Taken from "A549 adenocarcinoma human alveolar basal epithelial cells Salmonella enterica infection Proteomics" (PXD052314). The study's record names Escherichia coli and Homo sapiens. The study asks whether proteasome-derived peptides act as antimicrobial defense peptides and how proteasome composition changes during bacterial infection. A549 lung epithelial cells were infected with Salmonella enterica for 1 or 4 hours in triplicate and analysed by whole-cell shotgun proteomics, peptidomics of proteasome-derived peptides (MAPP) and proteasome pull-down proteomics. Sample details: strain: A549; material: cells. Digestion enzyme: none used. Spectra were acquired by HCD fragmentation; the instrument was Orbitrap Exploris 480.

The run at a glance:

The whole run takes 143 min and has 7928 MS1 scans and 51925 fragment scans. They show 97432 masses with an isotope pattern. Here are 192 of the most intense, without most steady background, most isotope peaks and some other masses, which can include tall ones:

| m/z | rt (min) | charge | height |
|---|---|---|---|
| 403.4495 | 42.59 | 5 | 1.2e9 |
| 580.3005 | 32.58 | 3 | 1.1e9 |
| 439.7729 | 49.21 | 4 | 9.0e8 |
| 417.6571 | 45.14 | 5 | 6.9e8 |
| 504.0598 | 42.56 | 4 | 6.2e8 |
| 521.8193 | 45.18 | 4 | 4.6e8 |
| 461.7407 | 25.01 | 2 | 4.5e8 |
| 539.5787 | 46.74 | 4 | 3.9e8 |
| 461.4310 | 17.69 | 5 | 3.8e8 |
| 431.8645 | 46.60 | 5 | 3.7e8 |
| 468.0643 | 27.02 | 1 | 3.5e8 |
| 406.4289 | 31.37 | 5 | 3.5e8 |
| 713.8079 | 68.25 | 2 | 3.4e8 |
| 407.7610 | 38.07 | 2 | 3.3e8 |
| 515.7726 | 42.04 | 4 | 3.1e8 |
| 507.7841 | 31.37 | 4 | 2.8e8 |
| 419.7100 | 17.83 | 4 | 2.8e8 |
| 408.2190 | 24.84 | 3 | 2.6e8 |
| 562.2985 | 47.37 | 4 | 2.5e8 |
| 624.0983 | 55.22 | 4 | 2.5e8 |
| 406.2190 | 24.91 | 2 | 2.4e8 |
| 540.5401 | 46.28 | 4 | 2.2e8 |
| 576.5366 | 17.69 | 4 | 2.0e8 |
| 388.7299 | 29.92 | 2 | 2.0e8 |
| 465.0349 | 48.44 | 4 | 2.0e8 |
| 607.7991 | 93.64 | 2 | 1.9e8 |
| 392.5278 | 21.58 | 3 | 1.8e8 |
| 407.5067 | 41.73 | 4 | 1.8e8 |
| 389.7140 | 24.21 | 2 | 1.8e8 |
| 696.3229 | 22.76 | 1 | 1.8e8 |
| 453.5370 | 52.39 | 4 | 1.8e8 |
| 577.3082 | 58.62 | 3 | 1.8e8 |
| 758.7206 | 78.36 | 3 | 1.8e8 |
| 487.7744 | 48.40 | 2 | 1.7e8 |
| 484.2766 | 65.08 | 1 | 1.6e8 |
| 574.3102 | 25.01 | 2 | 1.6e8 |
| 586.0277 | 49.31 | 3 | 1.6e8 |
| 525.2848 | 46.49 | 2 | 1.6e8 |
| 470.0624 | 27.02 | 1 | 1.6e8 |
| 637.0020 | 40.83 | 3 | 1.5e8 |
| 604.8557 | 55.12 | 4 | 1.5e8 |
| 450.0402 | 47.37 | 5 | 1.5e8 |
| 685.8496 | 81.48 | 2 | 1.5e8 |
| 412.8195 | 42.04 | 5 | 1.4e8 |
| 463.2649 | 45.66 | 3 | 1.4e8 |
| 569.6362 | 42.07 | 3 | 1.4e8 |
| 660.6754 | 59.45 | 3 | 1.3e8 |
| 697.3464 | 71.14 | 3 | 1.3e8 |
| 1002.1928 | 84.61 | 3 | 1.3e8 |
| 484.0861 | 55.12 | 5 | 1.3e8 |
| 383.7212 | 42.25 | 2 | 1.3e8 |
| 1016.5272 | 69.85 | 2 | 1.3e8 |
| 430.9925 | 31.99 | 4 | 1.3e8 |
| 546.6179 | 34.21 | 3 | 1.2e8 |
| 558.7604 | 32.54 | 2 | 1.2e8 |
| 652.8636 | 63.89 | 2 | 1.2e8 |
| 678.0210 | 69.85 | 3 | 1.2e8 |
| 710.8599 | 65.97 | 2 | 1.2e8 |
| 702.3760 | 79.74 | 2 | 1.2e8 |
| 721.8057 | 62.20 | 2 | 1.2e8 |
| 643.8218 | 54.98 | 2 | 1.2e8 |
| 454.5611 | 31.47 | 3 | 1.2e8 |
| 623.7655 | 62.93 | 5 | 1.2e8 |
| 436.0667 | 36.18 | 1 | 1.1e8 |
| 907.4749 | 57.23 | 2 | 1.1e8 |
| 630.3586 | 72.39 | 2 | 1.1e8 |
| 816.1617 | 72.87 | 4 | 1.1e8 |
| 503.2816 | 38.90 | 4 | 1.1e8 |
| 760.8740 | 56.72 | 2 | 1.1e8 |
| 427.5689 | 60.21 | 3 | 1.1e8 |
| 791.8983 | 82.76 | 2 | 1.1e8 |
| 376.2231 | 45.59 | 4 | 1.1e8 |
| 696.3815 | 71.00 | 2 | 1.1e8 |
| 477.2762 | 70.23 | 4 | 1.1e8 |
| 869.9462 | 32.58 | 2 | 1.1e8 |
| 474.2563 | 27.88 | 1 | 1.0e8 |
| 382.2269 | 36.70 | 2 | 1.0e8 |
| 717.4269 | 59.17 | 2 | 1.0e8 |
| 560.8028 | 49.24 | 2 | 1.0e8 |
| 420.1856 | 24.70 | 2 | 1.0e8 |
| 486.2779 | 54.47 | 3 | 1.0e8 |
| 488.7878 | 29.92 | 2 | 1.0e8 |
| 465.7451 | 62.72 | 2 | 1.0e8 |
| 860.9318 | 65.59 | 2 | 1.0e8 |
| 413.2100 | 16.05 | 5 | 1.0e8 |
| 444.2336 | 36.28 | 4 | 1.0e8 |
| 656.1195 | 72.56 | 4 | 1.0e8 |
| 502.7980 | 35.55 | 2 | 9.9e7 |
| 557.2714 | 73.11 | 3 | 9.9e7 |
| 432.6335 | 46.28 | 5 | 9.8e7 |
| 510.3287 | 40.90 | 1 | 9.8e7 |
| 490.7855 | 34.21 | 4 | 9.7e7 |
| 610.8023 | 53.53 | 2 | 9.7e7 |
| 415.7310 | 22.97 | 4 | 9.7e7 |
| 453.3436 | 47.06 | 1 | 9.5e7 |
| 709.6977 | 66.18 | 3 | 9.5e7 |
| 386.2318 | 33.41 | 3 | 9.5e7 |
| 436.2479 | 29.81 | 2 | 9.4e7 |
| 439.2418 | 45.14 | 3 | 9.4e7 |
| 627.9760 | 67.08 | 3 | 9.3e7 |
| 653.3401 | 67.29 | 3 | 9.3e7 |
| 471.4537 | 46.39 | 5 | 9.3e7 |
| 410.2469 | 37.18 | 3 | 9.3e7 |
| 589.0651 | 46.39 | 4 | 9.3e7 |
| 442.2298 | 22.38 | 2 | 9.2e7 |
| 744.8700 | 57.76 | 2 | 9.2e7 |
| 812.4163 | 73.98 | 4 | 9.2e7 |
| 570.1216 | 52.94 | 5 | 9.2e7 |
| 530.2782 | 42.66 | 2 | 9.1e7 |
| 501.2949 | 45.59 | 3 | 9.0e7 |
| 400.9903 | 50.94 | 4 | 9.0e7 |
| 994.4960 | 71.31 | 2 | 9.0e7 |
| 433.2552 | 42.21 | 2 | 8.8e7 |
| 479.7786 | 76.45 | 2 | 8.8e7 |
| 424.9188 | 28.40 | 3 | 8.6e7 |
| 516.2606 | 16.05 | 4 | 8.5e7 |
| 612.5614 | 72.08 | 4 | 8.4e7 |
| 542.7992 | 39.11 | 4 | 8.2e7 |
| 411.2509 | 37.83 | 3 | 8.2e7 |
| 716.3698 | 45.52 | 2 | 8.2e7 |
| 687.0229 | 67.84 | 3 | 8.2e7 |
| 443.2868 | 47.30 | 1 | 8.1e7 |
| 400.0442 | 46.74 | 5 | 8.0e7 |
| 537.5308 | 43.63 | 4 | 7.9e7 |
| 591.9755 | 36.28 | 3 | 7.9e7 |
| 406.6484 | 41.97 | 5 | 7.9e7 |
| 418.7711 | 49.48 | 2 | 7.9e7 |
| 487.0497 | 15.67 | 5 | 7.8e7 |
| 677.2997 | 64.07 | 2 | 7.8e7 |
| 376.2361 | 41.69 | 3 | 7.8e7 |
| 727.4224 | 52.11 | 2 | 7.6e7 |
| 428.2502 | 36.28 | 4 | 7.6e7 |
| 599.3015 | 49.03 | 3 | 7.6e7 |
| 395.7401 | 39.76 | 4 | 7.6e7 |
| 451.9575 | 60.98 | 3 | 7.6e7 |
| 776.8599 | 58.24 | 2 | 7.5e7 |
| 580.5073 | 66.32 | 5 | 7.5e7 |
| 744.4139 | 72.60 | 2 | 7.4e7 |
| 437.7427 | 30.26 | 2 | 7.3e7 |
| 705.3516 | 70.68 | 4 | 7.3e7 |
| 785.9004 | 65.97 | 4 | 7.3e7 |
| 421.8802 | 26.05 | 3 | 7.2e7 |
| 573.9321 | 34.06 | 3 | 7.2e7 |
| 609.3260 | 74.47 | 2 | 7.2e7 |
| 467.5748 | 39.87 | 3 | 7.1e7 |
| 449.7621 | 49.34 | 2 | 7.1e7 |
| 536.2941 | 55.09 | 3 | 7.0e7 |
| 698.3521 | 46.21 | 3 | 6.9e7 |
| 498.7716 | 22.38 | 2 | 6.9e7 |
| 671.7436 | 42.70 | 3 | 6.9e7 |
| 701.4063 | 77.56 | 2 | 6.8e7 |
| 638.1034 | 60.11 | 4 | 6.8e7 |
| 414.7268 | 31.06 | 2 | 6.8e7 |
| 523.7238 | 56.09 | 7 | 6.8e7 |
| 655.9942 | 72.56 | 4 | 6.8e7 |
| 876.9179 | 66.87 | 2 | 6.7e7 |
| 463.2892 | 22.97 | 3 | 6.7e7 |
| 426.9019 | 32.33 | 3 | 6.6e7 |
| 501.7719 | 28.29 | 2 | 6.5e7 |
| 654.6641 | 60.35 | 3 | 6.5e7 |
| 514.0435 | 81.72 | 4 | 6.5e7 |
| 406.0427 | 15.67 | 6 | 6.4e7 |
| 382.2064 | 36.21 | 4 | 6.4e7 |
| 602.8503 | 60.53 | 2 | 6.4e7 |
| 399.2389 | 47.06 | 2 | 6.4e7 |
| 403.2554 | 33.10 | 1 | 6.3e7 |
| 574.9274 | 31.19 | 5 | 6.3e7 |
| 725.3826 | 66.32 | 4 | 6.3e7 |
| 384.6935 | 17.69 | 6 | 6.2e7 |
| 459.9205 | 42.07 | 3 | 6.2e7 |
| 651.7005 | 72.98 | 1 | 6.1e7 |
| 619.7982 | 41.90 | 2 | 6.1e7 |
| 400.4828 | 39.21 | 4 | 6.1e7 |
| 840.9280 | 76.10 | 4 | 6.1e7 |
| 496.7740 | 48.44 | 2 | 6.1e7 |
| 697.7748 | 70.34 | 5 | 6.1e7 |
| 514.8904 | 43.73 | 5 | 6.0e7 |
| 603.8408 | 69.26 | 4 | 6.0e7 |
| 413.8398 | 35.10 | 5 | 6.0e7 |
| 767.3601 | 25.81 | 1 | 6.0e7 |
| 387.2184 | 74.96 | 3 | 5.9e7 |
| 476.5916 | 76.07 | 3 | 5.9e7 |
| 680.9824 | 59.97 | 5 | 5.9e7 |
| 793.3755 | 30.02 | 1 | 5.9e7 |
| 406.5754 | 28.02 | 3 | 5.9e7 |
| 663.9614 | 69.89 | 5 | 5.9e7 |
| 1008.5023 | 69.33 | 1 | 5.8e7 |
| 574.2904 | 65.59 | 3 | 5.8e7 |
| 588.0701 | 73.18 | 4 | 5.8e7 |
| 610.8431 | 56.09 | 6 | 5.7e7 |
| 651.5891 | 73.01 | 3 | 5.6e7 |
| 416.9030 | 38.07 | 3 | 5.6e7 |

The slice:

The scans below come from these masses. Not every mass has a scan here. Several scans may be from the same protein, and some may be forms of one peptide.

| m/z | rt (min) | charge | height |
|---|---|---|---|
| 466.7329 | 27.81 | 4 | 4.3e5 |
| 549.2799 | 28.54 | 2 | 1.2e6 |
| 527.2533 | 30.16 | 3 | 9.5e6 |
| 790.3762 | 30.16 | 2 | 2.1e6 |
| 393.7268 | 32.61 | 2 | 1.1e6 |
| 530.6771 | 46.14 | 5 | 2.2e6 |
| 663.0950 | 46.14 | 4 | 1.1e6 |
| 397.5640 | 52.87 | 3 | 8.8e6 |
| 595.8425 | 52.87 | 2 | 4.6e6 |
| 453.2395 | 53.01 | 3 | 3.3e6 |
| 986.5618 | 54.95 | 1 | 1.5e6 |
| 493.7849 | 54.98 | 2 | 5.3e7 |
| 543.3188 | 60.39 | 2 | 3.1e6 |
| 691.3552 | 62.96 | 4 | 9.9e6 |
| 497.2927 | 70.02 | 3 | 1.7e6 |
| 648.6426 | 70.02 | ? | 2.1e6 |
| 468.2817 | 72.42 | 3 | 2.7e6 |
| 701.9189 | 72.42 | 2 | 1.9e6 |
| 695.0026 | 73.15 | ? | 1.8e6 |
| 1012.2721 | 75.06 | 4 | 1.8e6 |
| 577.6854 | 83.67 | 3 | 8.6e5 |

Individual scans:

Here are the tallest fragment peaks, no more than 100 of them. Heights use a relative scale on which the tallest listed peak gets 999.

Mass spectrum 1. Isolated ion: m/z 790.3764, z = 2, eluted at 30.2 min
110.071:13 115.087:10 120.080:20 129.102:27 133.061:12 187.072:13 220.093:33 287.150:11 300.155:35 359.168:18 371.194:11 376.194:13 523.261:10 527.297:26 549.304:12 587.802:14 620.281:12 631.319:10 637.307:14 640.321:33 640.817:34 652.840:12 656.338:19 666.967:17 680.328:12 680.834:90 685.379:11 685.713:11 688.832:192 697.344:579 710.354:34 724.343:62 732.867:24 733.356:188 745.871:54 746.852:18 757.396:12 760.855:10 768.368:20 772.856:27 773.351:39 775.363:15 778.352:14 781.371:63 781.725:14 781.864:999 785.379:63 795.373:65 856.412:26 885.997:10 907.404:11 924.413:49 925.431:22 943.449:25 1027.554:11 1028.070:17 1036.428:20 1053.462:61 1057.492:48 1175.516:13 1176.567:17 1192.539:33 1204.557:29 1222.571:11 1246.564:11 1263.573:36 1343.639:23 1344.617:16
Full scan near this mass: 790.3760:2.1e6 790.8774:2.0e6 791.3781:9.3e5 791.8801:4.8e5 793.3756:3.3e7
Interpretation: ADIAREEASNFRSN - high
From: Proteasome subunit alpha type-3 (PSMA3, P25788)
Peak assignments:
781.86 prec-NH3^2
697.34 y12^2
688.83 y12-NH3^2
680.83 b12^2
795.37 y7
781.37 prec-H2O^2
785.38 b7
724.34 y6
1053.46 y9
924.41 y8
1057.49 b10
1263.57 y11-NH3
300.16 b3
220.09 y2
1192.54 y10-NH3
1204.56 b11
856.41 b8
527.30 b5
943.45 b9
1343.64 b12-NH3
925.43 b9-H2O
120.08 imm(F)
1036.43 y9-NH3
656.34 b6
359.17 y3-NH3
1176.57 a11
637.31 y5
778.35 y7-NH3
187.07 b2
376.19 y3
133.06 y1
620.28 y5-NH3
371.19 b4
523.26 y4

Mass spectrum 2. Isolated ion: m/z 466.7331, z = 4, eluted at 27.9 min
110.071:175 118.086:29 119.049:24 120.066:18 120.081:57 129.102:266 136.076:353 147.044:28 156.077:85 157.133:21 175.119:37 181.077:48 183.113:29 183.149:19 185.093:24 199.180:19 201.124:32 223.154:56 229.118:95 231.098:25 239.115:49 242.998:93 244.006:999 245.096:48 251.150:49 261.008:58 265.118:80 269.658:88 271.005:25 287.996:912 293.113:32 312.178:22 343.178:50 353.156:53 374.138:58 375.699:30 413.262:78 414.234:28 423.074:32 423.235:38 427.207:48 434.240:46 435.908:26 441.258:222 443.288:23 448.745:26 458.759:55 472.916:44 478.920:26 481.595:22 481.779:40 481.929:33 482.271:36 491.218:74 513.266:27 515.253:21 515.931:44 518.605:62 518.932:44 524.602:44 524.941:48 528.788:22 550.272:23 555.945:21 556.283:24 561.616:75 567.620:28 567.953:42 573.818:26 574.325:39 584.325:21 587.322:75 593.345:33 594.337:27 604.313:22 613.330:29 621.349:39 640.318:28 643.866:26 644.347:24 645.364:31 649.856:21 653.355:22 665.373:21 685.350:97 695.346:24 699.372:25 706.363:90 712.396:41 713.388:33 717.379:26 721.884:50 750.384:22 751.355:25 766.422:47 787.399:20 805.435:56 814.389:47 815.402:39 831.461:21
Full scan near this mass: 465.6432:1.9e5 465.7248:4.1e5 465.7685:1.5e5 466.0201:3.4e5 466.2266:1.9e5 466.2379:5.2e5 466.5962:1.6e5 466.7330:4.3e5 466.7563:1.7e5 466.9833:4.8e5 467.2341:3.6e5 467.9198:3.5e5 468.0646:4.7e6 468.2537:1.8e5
Interpretation: YEEGSNKRLFNVDRH - high
From: Proteasome subunit alpha type-3 (PSMA3, P25788)
Peak assignments:
136.08 imm(Y)
110.07 imm(H)
156.08 y1
265.12 a2
120.08 imm(F)
721.88 y12^2
524.94 y13^3+i
427.21 y3
524.60 y13^3
567.95 y14^3+i
481.93 y12^3+i
293.11 b2
567.62 y14^3
640.32 y5
481.60 y12^3
312.18 y2
528.79 y8^2
584.33 y9-NH3^2
649.86 y10^2

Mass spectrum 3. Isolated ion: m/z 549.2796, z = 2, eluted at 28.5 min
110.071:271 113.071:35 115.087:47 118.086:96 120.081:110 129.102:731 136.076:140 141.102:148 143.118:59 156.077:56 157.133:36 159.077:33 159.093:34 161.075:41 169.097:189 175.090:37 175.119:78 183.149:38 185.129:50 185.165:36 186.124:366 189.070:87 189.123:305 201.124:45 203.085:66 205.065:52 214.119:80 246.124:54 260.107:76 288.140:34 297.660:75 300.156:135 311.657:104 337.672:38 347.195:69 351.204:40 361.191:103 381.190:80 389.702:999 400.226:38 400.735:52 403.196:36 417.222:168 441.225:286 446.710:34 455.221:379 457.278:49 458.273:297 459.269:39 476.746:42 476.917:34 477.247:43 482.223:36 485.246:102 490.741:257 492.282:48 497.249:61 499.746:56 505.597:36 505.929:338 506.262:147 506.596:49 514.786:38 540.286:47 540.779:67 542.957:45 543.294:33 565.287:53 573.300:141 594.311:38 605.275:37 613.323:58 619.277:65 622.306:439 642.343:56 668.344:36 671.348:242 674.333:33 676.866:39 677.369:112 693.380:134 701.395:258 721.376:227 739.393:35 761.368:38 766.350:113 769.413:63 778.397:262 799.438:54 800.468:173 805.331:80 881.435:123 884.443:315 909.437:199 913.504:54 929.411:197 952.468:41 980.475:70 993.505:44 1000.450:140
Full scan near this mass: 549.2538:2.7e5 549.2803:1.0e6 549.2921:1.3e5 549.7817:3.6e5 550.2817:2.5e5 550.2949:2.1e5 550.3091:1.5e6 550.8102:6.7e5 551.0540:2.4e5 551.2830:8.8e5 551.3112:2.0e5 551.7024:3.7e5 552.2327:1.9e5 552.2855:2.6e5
Interpretation: NVDRHVGMAV - high
From: Proteasome subunit alpha type-3 (PSMA3, P25788)
Peak assignments:
389.70 b7^2
622.31 b5
455.22 b8^2
186.12 a2
884.44 y8
189.12 y2
110.07 imm(H)
778.40 b7
490.74 b9^2
721.38 b6
909.44 b8
693.38 a6
311.66 b5^2
361.19 b6^2
485.25 b4
118.09 y1
189.07 int GM
381.19 b7-NH3^2
214.12 b2
260.11 int GMA
980.48 b9
203.09 int MA
769.41 y7
161.08 int GM-CO
594.31 a5
761.37 b7-NH3
175.09 int MA-CO
605.28 b5-NH3
482.22 b9-NH3^2
446.71 b8-NH3^2
288.14 int VGM

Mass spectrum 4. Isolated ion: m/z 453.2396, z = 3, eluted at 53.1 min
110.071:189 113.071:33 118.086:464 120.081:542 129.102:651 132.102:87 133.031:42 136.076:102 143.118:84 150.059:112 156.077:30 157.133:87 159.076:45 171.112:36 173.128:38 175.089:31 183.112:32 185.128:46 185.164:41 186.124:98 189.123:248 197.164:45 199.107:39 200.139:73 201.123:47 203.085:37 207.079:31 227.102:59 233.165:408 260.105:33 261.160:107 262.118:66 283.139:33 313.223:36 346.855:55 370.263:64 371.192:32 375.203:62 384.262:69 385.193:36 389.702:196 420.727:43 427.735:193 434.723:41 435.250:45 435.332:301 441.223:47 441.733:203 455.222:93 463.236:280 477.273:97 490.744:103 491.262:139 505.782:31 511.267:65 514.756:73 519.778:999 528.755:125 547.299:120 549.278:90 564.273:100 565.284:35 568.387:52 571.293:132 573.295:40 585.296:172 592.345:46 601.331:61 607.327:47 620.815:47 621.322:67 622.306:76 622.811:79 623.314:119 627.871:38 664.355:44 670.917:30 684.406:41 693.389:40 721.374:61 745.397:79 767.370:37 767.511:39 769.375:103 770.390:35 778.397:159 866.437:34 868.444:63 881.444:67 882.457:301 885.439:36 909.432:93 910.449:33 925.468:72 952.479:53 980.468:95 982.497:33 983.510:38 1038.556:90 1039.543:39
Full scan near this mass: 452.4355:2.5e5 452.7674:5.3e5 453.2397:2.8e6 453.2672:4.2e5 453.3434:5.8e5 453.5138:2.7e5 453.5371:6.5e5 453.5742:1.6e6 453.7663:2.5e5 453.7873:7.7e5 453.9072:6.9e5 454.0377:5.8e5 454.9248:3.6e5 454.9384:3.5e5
Against scan 3, the neutral mass is about 260.15 Da heavier. Recurring here: scan 3's y1 and y2. Moved by the same mass, divided by the ion's charge: that scan's b4 to 745.40 (b6 here), b5 to 882.46 (b7 here), b5^2 to 441.73 (b7^2 here), b6^2 to 491.26 (b8^2 here), b7 to 1038.56 (b9 here).
Interpretation: LFNVDRHVGMAV - high
From: Proteasome subunit alpha type-3 (PSMA3, P25788)
Peak assignments:
519.78 b9^2
120.08 imm(F)
118.09 y1
233.17 a2
882.46 b7
189.12 y2
441.73 b7^2
110.07 imm(H)
585.30 b10^2
491.26 b8^2
571.29 b5-H2O
623.31 y11^2+i
261.16 b2
549.28 y10^2
1038.56 b9
745.40 b6
622.81 y11^2
621.32 b11^2+i
262.12 int FN
511.27 b9-NH3^2
375.20 b3
620.82 b11^2
983.51 y9
203.09 int MA
171.11 y2-H2O
866.44 y8-H2O
260.11 int GMA
175.09 int MA-CO

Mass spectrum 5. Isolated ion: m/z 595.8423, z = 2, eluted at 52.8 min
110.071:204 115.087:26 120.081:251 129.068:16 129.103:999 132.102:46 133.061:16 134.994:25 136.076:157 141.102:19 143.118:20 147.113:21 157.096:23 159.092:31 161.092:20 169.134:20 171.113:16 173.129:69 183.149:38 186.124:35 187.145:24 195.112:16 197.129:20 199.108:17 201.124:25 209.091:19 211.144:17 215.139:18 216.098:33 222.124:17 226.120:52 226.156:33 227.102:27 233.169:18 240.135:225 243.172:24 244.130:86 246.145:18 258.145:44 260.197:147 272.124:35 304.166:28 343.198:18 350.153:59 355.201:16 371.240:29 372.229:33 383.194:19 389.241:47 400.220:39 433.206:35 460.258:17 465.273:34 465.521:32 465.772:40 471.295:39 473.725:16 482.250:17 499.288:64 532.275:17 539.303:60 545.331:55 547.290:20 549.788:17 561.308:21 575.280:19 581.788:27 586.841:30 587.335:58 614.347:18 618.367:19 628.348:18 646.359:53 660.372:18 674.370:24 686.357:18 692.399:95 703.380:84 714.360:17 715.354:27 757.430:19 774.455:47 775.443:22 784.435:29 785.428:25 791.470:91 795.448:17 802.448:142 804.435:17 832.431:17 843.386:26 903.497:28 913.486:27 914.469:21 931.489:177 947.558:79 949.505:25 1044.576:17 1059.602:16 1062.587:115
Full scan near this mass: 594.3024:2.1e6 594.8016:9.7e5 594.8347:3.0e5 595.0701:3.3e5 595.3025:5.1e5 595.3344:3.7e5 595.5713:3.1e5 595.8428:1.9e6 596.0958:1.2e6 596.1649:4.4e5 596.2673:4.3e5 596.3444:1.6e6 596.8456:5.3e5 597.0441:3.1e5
Interpretation: KDGVVFGVEKL - high
From: Proteasome subunit alpha type-3 (PSMA3, P25788)
Peak assignments:
120.08 imm(F)
931.49 b9
260.20 y2
802.45 b8
1062.59 y10
692.40 y6
791.47 y7
244.13 b2
703.38 b7
947.56 y9
499.29 b5
587.34 prec-NH3^2
545.33 y5
646.36 b6
226.12 b2-H2O
389.24 y3
774.46 a8
132.10 y1
465.77 y9-NH3^2
400.22 b4
471.30 a5
433.21 int FGVE
272.12 int DGV
465.27 y9-H2O^2
586.84 prec-H2O^2
784.44 b8-H2O
903.50 a9
304.17 int VFG
227.10 b2-NH3
913.49 b9-H2O
785.43 b8-NH3
243.17 y2-NH3
914.47 b9-NH3
618.37 a6
383.19 b4-NH3
628.35 b6-H2O
686.36 b7-NH3
1044.58 y10-H2O

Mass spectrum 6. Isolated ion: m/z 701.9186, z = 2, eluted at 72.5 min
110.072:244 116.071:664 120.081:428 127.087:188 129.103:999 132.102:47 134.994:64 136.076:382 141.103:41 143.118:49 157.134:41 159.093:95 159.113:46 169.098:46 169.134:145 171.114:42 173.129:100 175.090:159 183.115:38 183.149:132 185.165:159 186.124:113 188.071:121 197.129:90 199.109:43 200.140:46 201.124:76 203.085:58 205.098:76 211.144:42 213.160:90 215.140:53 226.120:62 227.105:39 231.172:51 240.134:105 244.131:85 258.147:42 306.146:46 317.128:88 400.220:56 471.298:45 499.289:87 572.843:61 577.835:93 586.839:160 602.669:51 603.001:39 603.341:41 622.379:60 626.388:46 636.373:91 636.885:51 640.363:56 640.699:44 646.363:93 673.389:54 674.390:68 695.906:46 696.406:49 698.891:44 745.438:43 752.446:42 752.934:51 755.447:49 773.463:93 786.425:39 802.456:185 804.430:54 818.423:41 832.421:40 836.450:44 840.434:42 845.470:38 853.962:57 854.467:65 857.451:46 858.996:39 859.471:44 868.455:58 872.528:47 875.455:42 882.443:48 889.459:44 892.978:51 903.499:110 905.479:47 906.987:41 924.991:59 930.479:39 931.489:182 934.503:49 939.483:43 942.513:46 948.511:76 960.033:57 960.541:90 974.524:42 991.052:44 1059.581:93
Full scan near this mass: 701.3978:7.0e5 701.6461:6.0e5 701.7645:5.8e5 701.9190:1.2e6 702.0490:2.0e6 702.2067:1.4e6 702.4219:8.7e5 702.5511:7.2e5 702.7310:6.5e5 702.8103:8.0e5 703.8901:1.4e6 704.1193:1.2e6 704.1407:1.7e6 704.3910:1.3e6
Relative to scan 5, the neutral mass is about 212.15 Da heavier. Shared peaks include scan 5's b2, b4, b5, b6, b8, b9 and y1.
Interpretation: KDGVVFGVEKLVL - high
From: Proteasome subunit alpha type-3 (PSMA3, P25788)
Peak assignments:
120.08 imm(F)
802.46 b8
931.49 b9
586.84 b11^2
903.50 a9
577.84 b11-H2O^2
646.36 b6
1059.58 b10
636.37 b12^2
213.16 y2-H2O
499.29 b5
244.13 b2
226.12 b2-H2O
400.22 b4
231.17 y2
132.10 y1
471.30 a5
227.11 b2-NH3

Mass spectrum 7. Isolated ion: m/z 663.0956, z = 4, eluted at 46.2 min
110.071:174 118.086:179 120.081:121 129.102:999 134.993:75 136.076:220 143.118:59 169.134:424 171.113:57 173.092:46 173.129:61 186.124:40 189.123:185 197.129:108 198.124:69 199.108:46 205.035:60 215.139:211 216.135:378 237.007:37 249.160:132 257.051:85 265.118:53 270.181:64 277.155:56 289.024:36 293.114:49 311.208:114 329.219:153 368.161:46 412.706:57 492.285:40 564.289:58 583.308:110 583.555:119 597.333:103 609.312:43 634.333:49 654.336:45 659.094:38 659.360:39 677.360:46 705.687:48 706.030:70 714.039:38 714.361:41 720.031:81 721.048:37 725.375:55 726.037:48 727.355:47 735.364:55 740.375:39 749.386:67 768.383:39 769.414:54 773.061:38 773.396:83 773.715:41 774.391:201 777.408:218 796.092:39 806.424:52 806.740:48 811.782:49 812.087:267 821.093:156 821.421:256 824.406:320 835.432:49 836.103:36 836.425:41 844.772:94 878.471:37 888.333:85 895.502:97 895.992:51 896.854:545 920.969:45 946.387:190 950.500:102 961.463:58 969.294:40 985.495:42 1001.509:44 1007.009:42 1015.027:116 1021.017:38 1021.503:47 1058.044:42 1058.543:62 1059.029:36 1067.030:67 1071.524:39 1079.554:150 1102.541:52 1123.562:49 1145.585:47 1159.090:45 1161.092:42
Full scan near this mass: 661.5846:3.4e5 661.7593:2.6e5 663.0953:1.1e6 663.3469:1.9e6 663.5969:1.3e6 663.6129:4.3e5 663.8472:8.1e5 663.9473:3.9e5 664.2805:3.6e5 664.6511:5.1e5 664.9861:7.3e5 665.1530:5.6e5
Relative to scan 3, the neutral mass is about 1551.81 Da heavier. Recurring here: scan 3's y1, y2 and y7.
Interpretation: SKLYEEGSNKRLFNVDRHVGMAV - high
From: Proteasome subunit alpha type-3 (PSMA3, P25788)
Peak assignments:
216.14 b2
812.09 y21^3
821.42 b21^3+i
136.08 imm(Y)
777.41 b20^3
774.39 y20^3
189.12 y2
118.09 y1
110.07 imm(H)
821.09 b21^3
329.22 b3
1079.55 y19^2
120.08 imm(F)
1015.03 y18^2
311.21 b3-H2O
950.50 y17^2
844.77 b22^3
720.03 y19^3
198.12 b2-H2O
171.11 y2-H2O
725.38 b18^3
769.41 y7
199.11 b2-NH3
609.31 y21^4
1161.09 y20^2
492.29 b4
768.38 b13-NH3^2
878.47 y15^2

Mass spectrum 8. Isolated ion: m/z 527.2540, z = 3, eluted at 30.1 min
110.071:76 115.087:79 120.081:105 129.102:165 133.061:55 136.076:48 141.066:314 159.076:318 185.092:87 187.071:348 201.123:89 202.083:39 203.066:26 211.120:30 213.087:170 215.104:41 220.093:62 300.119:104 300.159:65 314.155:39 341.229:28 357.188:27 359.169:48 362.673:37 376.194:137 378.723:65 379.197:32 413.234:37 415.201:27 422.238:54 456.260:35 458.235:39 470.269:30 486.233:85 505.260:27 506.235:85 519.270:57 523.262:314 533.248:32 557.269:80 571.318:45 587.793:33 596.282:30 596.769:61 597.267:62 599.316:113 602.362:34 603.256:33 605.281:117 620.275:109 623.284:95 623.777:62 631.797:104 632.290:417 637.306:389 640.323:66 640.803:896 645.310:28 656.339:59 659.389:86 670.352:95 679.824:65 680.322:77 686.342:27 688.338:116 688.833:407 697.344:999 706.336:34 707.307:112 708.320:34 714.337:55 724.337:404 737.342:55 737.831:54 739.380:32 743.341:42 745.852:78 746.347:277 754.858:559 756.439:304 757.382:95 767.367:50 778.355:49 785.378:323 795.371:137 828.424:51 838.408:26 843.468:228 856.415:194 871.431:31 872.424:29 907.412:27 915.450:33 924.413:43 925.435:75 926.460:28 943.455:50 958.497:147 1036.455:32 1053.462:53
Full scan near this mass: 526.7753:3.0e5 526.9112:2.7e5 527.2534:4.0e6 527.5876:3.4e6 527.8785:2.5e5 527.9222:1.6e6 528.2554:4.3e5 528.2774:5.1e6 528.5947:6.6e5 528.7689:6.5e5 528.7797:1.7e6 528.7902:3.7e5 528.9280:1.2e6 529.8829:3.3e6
Same neutral mass as scan 1, in a different charge state and at about the same time. Shared peaks include that scan's y3, y4, y5, y6, y7, y8, y9 and y12^2.
Interpretation: ADIAREEASNFRSN - high
From: Proteasome subunit alpha type-3 (PSMA3, P25788)
Peak assignments:
697.34 y12^2
640.80 y11^2
754.86 y13^2
632.29 y11-NH3^2
688.83 y12-NH3^2
724.34 y6
637.31 y5
187.07 b2
785.38 b7
159.08 a2
523.26 y4
746.35 y13-NH3^2
856.42 b8
795.37 y7
376.19 y3
605.28 y10^2
688.34 y12-H2O^2
707.31 y6-NH3
620.28 y5-NH3
120.08 imm(F)
631.80 y11-H2O^2
757.38 a7
486.23 int AREE
506.24 y4-NH3
745.85 y13-H2O^2
925.44 b9-H2O
220.09 y2
597.27 y10-NH3^2+i
596.77 y10-NH3^2
656.34 b6
133.06 y1
1053.46 y9
828.42 a8
943.46 b9
767.37 b7-H2O
778.36 y7-NH3
359.17 y3-NH3
924.41 y8
202.08 y2-H2O
362.67 y6^2
915.45 a9
596.28 y10-H2O^2
470.27 int IARE
341.23 int IAR
357.19 int ARE
838.41 b8-H2O
203.07 y2-NH3

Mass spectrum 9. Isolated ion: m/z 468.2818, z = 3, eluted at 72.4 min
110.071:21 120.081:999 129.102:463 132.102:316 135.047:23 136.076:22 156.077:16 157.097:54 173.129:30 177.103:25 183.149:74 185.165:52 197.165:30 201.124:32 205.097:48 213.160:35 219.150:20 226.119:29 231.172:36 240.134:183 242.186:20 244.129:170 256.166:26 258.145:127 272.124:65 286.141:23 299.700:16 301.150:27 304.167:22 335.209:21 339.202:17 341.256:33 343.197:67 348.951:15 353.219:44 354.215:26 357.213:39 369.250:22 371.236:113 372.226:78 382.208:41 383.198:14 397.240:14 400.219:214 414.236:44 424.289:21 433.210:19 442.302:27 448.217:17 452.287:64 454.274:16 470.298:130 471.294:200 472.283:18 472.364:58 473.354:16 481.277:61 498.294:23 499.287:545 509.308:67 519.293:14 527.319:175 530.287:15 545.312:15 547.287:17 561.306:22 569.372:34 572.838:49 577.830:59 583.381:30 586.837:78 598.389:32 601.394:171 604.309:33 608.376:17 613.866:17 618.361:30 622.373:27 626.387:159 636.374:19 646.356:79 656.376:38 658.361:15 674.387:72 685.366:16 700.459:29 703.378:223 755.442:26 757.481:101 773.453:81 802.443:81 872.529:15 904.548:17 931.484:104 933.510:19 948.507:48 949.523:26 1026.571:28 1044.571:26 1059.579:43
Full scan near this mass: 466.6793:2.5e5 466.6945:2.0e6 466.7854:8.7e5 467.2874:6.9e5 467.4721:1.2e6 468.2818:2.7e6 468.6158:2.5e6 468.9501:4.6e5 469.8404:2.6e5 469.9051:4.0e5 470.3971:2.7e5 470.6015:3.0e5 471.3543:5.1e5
Same neutral mass as scan 6, at another charge and at about the same time. Recurring here: scan 6's b6, b8, b9, b10, b11^2, b12^2, y1 and y2.
Interpretation: KDGVVFGVEKLVL - high
From: Proteasome subunit alpha type-3 (PSMA3, P25788)
Peak assignments:
120.08 imm(F)
499.29 b5
129.10 int GV-CO
132.10 y1
703.38 b7
400.22 b4
471.29 a5
240.13 int EK-H2O
601.39 y5
244.13 b2
470.30 int VEKL
258.15 int EK
931.48 b9
757.48 y7
802.44 b8
646.36 b6
586.84 b11^2
372.23 a4
272.12 int DGV
481.28 b5-H2O
577.83 b11-H2O^2
157.10 int GV
205.10 int FG
414.24 int GVEK
1059.58 b10
382.21 b4-H2O
357.21 int VEK
231.17 y2
213.16 y2-H2O
341.26 int KLV
618.36 a6
583.38 y5-H2O
226.12 b2-H2O
700.46 y6
301.15 b3
256.17 int GVV
177.10 int FG-CO
286.14 int GVE
304.17 int VFG
242.19 int KL
636.37 b12^2
433.21 int FGVE
339.20 int VEK-H2O
904.55 y8
685.37 b7-H2O

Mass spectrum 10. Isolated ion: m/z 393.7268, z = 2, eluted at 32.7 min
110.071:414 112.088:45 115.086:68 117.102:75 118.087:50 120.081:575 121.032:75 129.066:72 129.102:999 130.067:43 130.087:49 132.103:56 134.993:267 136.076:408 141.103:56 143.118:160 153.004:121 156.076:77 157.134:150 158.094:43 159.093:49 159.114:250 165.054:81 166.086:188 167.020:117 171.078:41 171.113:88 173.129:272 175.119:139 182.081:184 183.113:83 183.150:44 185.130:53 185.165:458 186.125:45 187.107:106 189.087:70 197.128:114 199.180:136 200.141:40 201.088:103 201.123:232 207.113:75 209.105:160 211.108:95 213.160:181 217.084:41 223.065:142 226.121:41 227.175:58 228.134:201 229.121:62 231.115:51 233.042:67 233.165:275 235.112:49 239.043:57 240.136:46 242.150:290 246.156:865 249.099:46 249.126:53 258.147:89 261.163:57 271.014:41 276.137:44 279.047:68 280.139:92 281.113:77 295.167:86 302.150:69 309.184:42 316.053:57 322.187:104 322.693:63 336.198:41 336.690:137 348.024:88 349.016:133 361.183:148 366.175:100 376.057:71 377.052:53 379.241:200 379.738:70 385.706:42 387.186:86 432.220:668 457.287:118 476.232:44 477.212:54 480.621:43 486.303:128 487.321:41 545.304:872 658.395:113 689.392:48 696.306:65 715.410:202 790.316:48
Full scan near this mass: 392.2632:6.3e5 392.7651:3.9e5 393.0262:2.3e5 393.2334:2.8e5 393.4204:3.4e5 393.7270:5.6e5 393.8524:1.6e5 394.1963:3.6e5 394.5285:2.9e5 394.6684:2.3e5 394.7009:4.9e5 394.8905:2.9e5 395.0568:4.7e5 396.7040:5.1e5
Interpretation: AGLLADAR - high
From: Proteasome subunit alpha type-3 (PSMA3, P25788)
Peak assignments:
545.30 y5
246.16 y2
432.22 y4
242.15 b3
715.41 y7
361.18 y3
175.12 y1
658.40 y6
129.07 b2
112.09 imm(R-NH3)
158.09 y1-NH3

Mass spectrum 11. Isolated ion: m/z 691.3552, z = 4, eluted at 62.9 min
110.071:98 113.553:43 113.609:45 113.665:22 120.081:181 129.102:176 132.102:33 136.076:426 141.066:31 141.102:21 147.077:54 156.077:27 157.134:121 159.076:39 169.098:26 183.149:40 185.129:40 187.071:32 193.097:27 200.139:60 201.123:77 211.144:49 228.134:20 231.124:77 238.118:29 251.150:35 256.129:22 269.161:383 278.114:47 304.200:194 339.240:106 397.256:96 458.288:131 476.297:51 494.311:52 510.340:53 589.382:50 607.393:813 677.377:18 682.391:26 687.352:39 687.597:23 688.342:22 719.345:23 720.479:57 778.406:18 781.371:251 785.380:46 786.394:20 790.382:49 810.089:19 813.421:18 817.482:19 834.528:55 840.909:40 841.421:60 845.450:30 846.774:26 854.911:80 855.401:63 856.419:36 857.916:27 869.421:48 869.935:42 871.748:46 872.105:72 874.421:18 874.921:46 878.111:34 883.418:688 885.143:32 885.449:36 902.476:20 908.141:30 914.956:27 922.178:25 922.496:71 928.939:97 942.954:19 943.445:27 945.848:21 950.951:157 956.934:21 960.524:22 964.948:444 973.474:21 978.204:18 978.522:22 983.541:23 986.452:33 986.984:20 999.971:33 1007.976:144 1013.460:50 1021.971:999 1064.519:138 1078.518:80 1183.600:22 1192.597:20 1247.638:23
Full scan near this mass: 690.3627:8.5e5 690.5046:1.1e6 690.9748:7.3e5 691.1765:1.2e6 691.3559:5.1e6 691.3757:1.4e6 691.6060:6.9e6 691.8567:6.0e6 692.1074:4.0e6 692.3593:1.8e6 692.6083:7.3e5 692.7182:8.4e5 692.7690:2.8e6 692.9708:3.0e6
Compared with scan 8, the neutral mass is about 1182.65 Da heavier. Recurring here: that scan's b2, b7, b8 and b9.
Interpretation: ADIAREEASNFRSNFGYNIPLKHL - high
From: Proteasome subunit alpha type-3 (PSMA3, P25788)
Peak assignments:
1021.97 b18^2
607.39 y5
883.42 b16^2
964.95 b17^2
136.08 imm(Y)
269.16 y2
781.37 b14^2
304.20 y5^2
120.08 imm(F)
157.13 int IA-CO
339.24 int PLK
110.07 imm(H)
397.26 y3
854.91 b15^2
1078.52 b19^2
200.14 int NI-CO
720.48 y6
834.53 y7
510.34 y4
476.30 int PLKH
1013.46 b18-NH3^2
211.14 int IP
278.11 int YN
785.38 b7
185.13 int IA
183.15 int IP-CO
159.08 a2
856.42 b8
251.15 y2-H2O
132.10 y1
187.07 b2
943.45 b9
719.35 b19^3
1247.64 b22^2
228.13 int NI
874.42 b16-H2O^2

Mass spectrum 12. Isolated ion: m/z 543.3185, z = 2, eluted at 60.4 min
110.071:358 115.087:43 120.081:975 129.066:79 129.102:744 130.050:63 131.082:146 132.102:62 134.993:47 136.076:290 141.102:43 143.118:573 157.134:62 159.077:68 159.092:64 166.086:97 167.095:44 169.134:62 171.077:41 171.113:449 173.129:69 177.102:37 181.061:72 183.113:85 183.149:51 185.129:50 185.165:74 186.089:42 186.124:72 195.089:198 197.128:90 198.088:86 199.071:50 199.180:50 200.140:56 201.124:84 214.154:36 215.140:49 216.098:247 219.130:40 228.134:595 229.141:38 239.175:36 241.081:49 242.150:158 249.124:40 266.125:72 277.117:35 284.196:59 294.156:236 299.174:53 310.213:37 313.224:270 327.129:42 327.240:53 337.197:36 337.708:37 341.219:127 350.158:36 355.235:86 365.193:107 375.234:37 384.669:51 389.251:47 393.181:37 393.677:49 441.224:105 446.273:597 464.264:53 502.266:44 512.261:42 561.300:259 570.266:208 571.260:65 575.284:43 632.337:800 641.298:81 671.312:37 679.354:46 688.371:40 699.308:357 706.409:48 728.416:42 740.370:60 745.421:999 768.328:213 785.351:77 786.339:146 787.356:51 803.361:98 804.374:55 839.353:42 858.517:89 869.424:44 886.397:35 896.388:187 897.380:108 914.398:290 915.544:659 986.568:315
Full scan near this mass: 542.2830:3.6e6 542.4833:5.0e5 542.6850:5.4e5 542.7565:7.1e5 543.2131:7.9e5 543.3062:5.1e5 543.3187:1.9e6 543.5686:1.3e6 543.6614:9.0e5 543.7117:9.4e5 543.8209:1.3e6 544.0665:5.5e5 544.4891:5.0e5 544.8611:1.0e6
Interpretation: VAGLLADARSL - high
From: Proteasome subunit alpha type-3 (PSMA3, P25788)
Peak assignments:
745.42 y7
632.34 y6
446.27 y4
228.13 b3
143.12 a2
171.11 b2
986.57 y10
313.22 a4
561.30 y5
242.15 int AGL
341.22 b4
355.24 int AGLL
201.12 y2-H2O
132.10 y1
284.20 int GLL
200.14 a3
375.23 y3

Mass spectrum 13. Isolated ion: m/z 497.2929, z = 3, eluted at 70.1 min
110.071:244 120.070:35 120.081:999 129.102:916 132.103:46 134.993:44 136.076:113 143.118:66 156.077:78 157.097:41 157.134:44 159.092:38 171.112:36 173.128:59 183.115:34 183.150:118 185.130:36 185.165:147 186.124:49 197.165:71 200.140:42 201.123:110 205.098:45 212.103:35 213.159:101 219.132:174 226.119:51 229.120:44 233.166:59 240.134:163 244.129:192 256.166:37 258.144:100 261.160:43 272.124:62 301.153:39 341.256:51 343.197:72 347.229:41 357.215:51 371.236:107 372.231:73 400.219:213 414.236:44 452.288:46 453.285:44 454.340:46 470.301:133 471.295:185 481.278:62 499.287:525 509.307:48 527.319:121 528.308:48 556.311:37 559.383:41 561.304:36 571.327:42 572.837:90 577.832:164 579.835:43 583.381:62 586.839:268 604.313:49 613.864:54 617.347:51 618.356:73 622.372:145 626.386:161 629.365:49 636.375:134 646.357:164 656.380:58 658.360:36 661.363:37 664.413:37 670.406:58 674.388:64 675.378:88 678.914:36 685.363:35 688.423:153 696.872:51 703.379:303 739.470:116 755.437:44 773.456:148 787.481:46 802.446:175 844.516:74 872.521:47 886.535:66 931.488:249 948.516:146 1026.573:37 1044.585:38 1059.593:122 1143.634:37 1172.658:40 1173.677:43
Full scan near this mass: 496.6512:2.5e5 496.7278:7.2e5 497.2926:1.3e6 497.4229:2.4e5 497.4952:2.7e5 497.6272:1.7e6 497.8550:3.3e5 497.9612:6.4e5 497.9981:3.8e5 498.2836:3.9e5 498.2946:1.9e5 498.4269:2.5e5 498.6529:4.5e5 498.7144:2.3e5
Compared with scan 9, the neutral mass is about 87.03 Da heavier. Shared peaks include that scan's b5, b6, b7, b8, b9, b10, b11^2 and b12^2. Moved by the same mass: scan 9's y1 to 219.13 (y2 here), y5 to 688.42 (y6 here), y6 to 787.48 (y7 here), y7 to 844.52 (y8 here).
Interpretation: KDGVVFGVEKLVLS - high
From: Proteasome subunit alpha type-3 (PSMA3, P25788)
Peak assignments:
120.08 imm(F)
129.10 int GV-CO
499.29 b5
703.38 b7
586.84 b11^2
931.49 b9
400.22 b4
244.13 b2
471.30 a5
802.45 b8
219.13 y2
577.83 b11-H2O^2
646.36 b6
240.13 int EK-H2O
688.42 y6
185.17 int LV-CO
636.38 b12^2
470.30 int VEKL
1059.59 b10
201.12 y2-H2O
213.16 int LV
258.14 int EK
675.38 a7
844.52 y8
481.28 b5-H2O
272.12 int DGV
670.41 y6-H2O
357.22 int VEK
226.12 b2-H2O
341.26 int KLV
787.48 y7
454.34 int KLVL
205.10 int FG
414.24 int GVEK
229.12 int VE
157.10 int GV
559.38 y5
1172.66 b11
301.15 b3
256.17 int GVV
685.36 b7-H2O

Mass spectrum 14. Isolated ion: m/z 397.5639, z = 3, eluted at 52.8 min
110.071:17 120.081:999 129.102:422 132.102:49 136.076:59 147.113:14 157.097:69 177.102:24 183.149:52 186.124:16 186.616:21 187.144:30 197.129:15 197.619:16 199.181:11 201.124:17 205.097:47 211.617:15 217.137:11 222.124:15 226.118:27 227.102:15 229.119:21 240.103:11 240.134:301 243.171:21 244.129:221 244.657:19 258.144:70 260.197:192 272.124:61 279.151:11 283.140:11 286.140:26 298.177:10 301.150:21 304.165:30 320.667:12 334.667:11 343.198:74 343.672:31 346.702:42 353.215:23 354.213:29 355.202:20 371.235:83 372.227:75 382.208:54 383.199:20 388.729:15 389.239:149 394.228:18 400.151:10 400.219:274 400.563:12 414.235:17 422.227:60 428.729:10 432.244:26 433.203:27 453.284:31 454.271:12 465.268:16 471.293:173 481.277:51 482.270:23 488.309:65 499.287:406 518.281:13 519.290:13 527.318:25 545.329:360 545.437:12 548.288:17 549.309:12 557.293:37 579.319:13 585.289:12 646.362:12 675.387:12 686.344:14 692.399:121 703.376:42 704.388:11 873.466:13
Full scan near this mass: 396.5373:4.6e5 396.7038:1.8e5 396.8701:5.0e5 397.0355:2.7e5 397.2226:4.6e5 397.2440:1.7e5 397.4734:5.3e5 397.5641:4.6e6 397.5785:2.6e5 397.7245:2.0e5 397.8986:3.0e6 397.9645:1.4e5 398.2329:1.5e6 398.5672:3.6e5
Same neutral mass as scan 5, in a different charge state and at about the same time. Recurring here: scan 5's b5, b6, b7, y1, y2, y3, y5 and y6.
Interpretation: KDGVVFGVEKL - high
From: Proteasome subunit alpha type-3 (PSMA3, P25788)
Peak assignments:
120.08 imm(F)
129.10 int GV-CO
499.29 b5
545.33 y5
240.13 int EK-H2O
400.22 b4
244.13 b2
260.20 y2
471.29 a5
389.24 y3
692.40 y6
372.23 a4
258.14 int EK
157.10 int GV
488.31 y4
272.12 int DGV
382.21 b4-H2O
481.28 b5-H2O
132.10 y1
205.10 int FG
346.70 y6^2
703.38 b7
304.17 int VFG
226.12 b2-H2O
286.14 int GVE
527.32 y5-H2O
177.10 int FG-CO
229.12 int VE
243.17 y2-NH3
301.15 b3
244.66 y4^2
201.12 int VE-CO
414.24 int GVEK
227.10 b2-NH3
686.34 b7-NH3
646.36 b6
283.14 b3-H2O

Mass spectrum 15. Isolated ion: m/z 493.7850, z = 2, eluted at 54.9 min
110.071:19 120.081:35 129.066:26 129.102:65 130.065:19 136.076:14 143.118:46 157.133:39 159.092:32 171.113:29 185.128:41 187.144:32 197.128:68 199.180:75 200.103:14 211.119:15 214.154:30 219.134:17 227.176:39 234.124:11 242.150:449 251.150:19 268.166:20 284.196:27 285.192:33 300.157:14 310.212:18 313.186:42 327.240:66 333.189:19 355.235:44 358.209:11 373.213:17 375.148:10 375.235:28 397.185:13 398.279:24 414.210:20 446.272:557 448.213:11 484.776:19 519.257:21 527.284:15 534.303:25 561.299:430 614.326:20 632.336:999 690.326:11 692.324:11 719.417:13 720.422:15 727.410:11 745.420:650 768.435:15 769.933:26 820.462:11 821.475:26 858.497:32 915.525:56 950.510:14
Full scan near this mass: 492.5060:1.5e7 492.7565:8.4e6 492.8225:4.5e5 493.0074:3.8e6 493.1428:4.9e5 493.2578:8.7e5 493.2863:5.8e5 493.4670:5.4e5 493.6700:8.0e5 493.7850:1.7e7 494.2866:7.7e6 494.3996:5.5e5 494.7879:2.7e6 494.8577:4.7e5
Compared with scan 12, this peptide measures about 99.07 Da lighter. Recurring here: scan 12's y3, y4, y5, y6 and y7. Shifted by that mass: that scan's b3 to 129.07 (b2 here), b4 to 242.15 (b3 here).
Interpretation: AGLLADARSL - high
From: Proteasome subunit alpha type-3 (PSMA3, P25788)
Peak assignments:
632.34 y6
745.42 y7
446.27 y4
242.15 b3
561.30 y5
199.18 int LL-CO
327.24 a4
915.53 y9
143.12 int GL-CO
355.24 b4
185.13 int LA
227.18 int LL
157.13 int LA-CO
858.50 y8
214.15 a3
171.11 int GL
375.24 y3
284.20 int GLL
129.07 b2
614.33 y6-H2O
414.21 int ADAR
484.78 prec-H2O^2
373.21 y7^2
219.13 y2
768.44 b8
300.16 int LAD
358.21 y3-NH3
727.41 y7-H2O

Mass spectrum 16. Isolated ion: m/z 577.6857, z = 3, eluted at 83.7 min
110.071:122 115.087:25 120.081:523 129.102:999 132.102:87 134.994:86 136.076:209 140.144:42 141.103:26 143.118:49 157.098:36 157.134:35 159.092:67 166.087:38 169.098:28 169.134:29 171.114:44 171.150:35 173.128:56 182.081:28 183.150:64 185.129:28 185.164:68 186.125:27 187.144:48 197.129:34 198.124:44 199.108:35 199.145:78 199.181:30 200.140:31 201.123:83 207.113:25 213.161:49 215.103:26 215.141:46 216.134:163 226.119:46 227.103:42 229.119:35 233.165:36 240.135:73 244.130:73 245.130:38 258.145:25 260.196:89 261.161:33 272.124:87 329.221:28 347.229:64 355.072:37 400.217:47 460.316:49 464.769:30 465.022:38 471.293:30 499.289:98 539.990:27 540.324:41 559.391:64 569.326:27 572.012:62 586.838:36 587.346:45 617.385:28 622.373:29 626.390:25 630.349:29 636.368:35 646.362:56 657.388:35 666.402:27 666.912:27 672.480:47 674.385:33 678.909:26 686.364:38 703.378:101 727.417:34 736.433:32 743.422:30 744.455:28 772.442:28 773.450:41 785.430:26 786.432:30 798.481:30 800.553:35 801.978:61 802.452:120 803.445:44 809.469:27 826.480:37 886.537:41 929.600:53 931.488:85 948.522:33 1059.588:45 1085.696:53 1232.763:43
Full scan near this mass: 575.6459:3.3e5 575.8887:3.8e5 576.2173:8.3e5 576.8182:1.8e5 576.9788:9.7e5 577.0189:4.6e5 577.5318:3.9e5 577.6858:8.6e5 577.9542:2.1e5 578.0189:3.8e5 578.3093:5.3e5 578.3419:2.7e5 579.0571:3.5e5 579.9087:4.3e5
Against scan 13, this peptide measures about 241.18 Da heavier. The peaks in common include scan 13's b5, b6, b7, b8, b9, b10, b11^2 and b12^2. Shifted by that mass: scan 13's y2 to 460.32 (y4 here), y5 to 800.55 (y7 here), y6 to 929.60 (y8 here), y8 to 1085.70 (y10 here).
Interpretation: KDGVVFGVEKLVLSKL - high
From: Proteasome subunit alpha type-3 (PSMA3, P25788)
Peak assignments:
120.08 imm(F)
216.13 a2
802.45 b8
703.38 b7
499.29 b5
260.20 y2
272.12 int DGV
132.10 y1
931.49 b9
244.13 b2
347.23 y3
559.39 y5
572.01 prec-NH3^3
801.98 y15^2
646.36 b6
1085.70 y10
929.60 y8
460.32 y4
400.22 b4
226.12 b2-H2O
1059.59 b10
1232.76 y11
227.10 b2-NH3
686.36 b7-NH3
586.84 b11^2
636.37 b12^2
800.55 y7
727.42 b14-H2O^2
736.43 b14^2
471.29 a5
744.46 y14^2
329.22 y3-H2O
785.43 b8-NH3

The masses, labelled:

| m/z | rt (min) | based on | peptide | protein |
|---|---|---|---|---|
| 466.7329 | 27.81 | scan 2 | YEEGSNKRLFNVDRH | PSMA3 |
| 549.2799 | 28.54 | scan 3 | NVDRHVGMAV | PSMA3 |
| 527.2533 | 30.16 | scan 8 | ADIAREEASNFRSN | PSMA3 |
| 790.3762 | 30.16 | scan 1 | ADIAREEASNFRSN | PSMA3 |
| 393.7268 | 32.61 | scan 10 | AGLLADAR | PSMA3 |
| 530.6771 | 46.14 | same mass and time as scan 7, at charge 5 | SKLYEEGSNKRLFNVDRHVGMAV | PSMA3 |
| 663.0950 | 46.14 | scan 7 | SKLYEEGSNKRLFNVDRHVGMAV | PSMA3 |
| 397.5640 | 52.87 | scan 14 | KDGVVFGVEKL | PSMA3 |
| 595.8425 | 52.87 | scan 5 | KDGVVFGVEKL | PSMA3 |
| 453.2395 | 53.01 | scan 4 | LFNVDRHVGMAV | PSMA3 |
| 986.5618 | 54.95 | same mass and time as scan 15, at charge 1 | AGLLADARSL | PSMA3 |
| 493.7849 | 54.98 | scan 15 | AGLLADARSL | PSMA3 |
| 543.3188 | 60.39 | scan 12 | VAGLLADARSL | PSMA3 |
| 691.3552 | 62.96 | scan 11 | ADIAREEASNFRSNFGYNIPLKHL | PSMA3 |
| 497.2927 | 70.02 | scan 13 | KDGVVFGVEKLVLS | PSMA3 |
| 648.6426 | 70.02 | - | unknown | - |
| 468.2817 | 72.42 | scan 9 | KDGVVFGVEKLVL | PSMA3 |
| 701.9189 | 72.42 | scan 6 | KDGVVFGVEKLVL | PSMA3 |
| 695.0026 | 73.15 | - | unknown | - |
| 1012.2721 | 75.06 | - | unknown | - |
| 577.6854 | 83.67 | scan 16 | KDGVVFGVEKLVLSKL | PSMA3 |

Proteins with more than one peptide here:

- Scans 1, 2, 3, 4, 5, 6, 7, 8, 9, 10, 11, 12, 13, 14, 15 and 16: 13 peptides of Proteasome subunit alpha type-3 (PSMA3, P25788). These scans cover residues 43-112 of its 255 residues.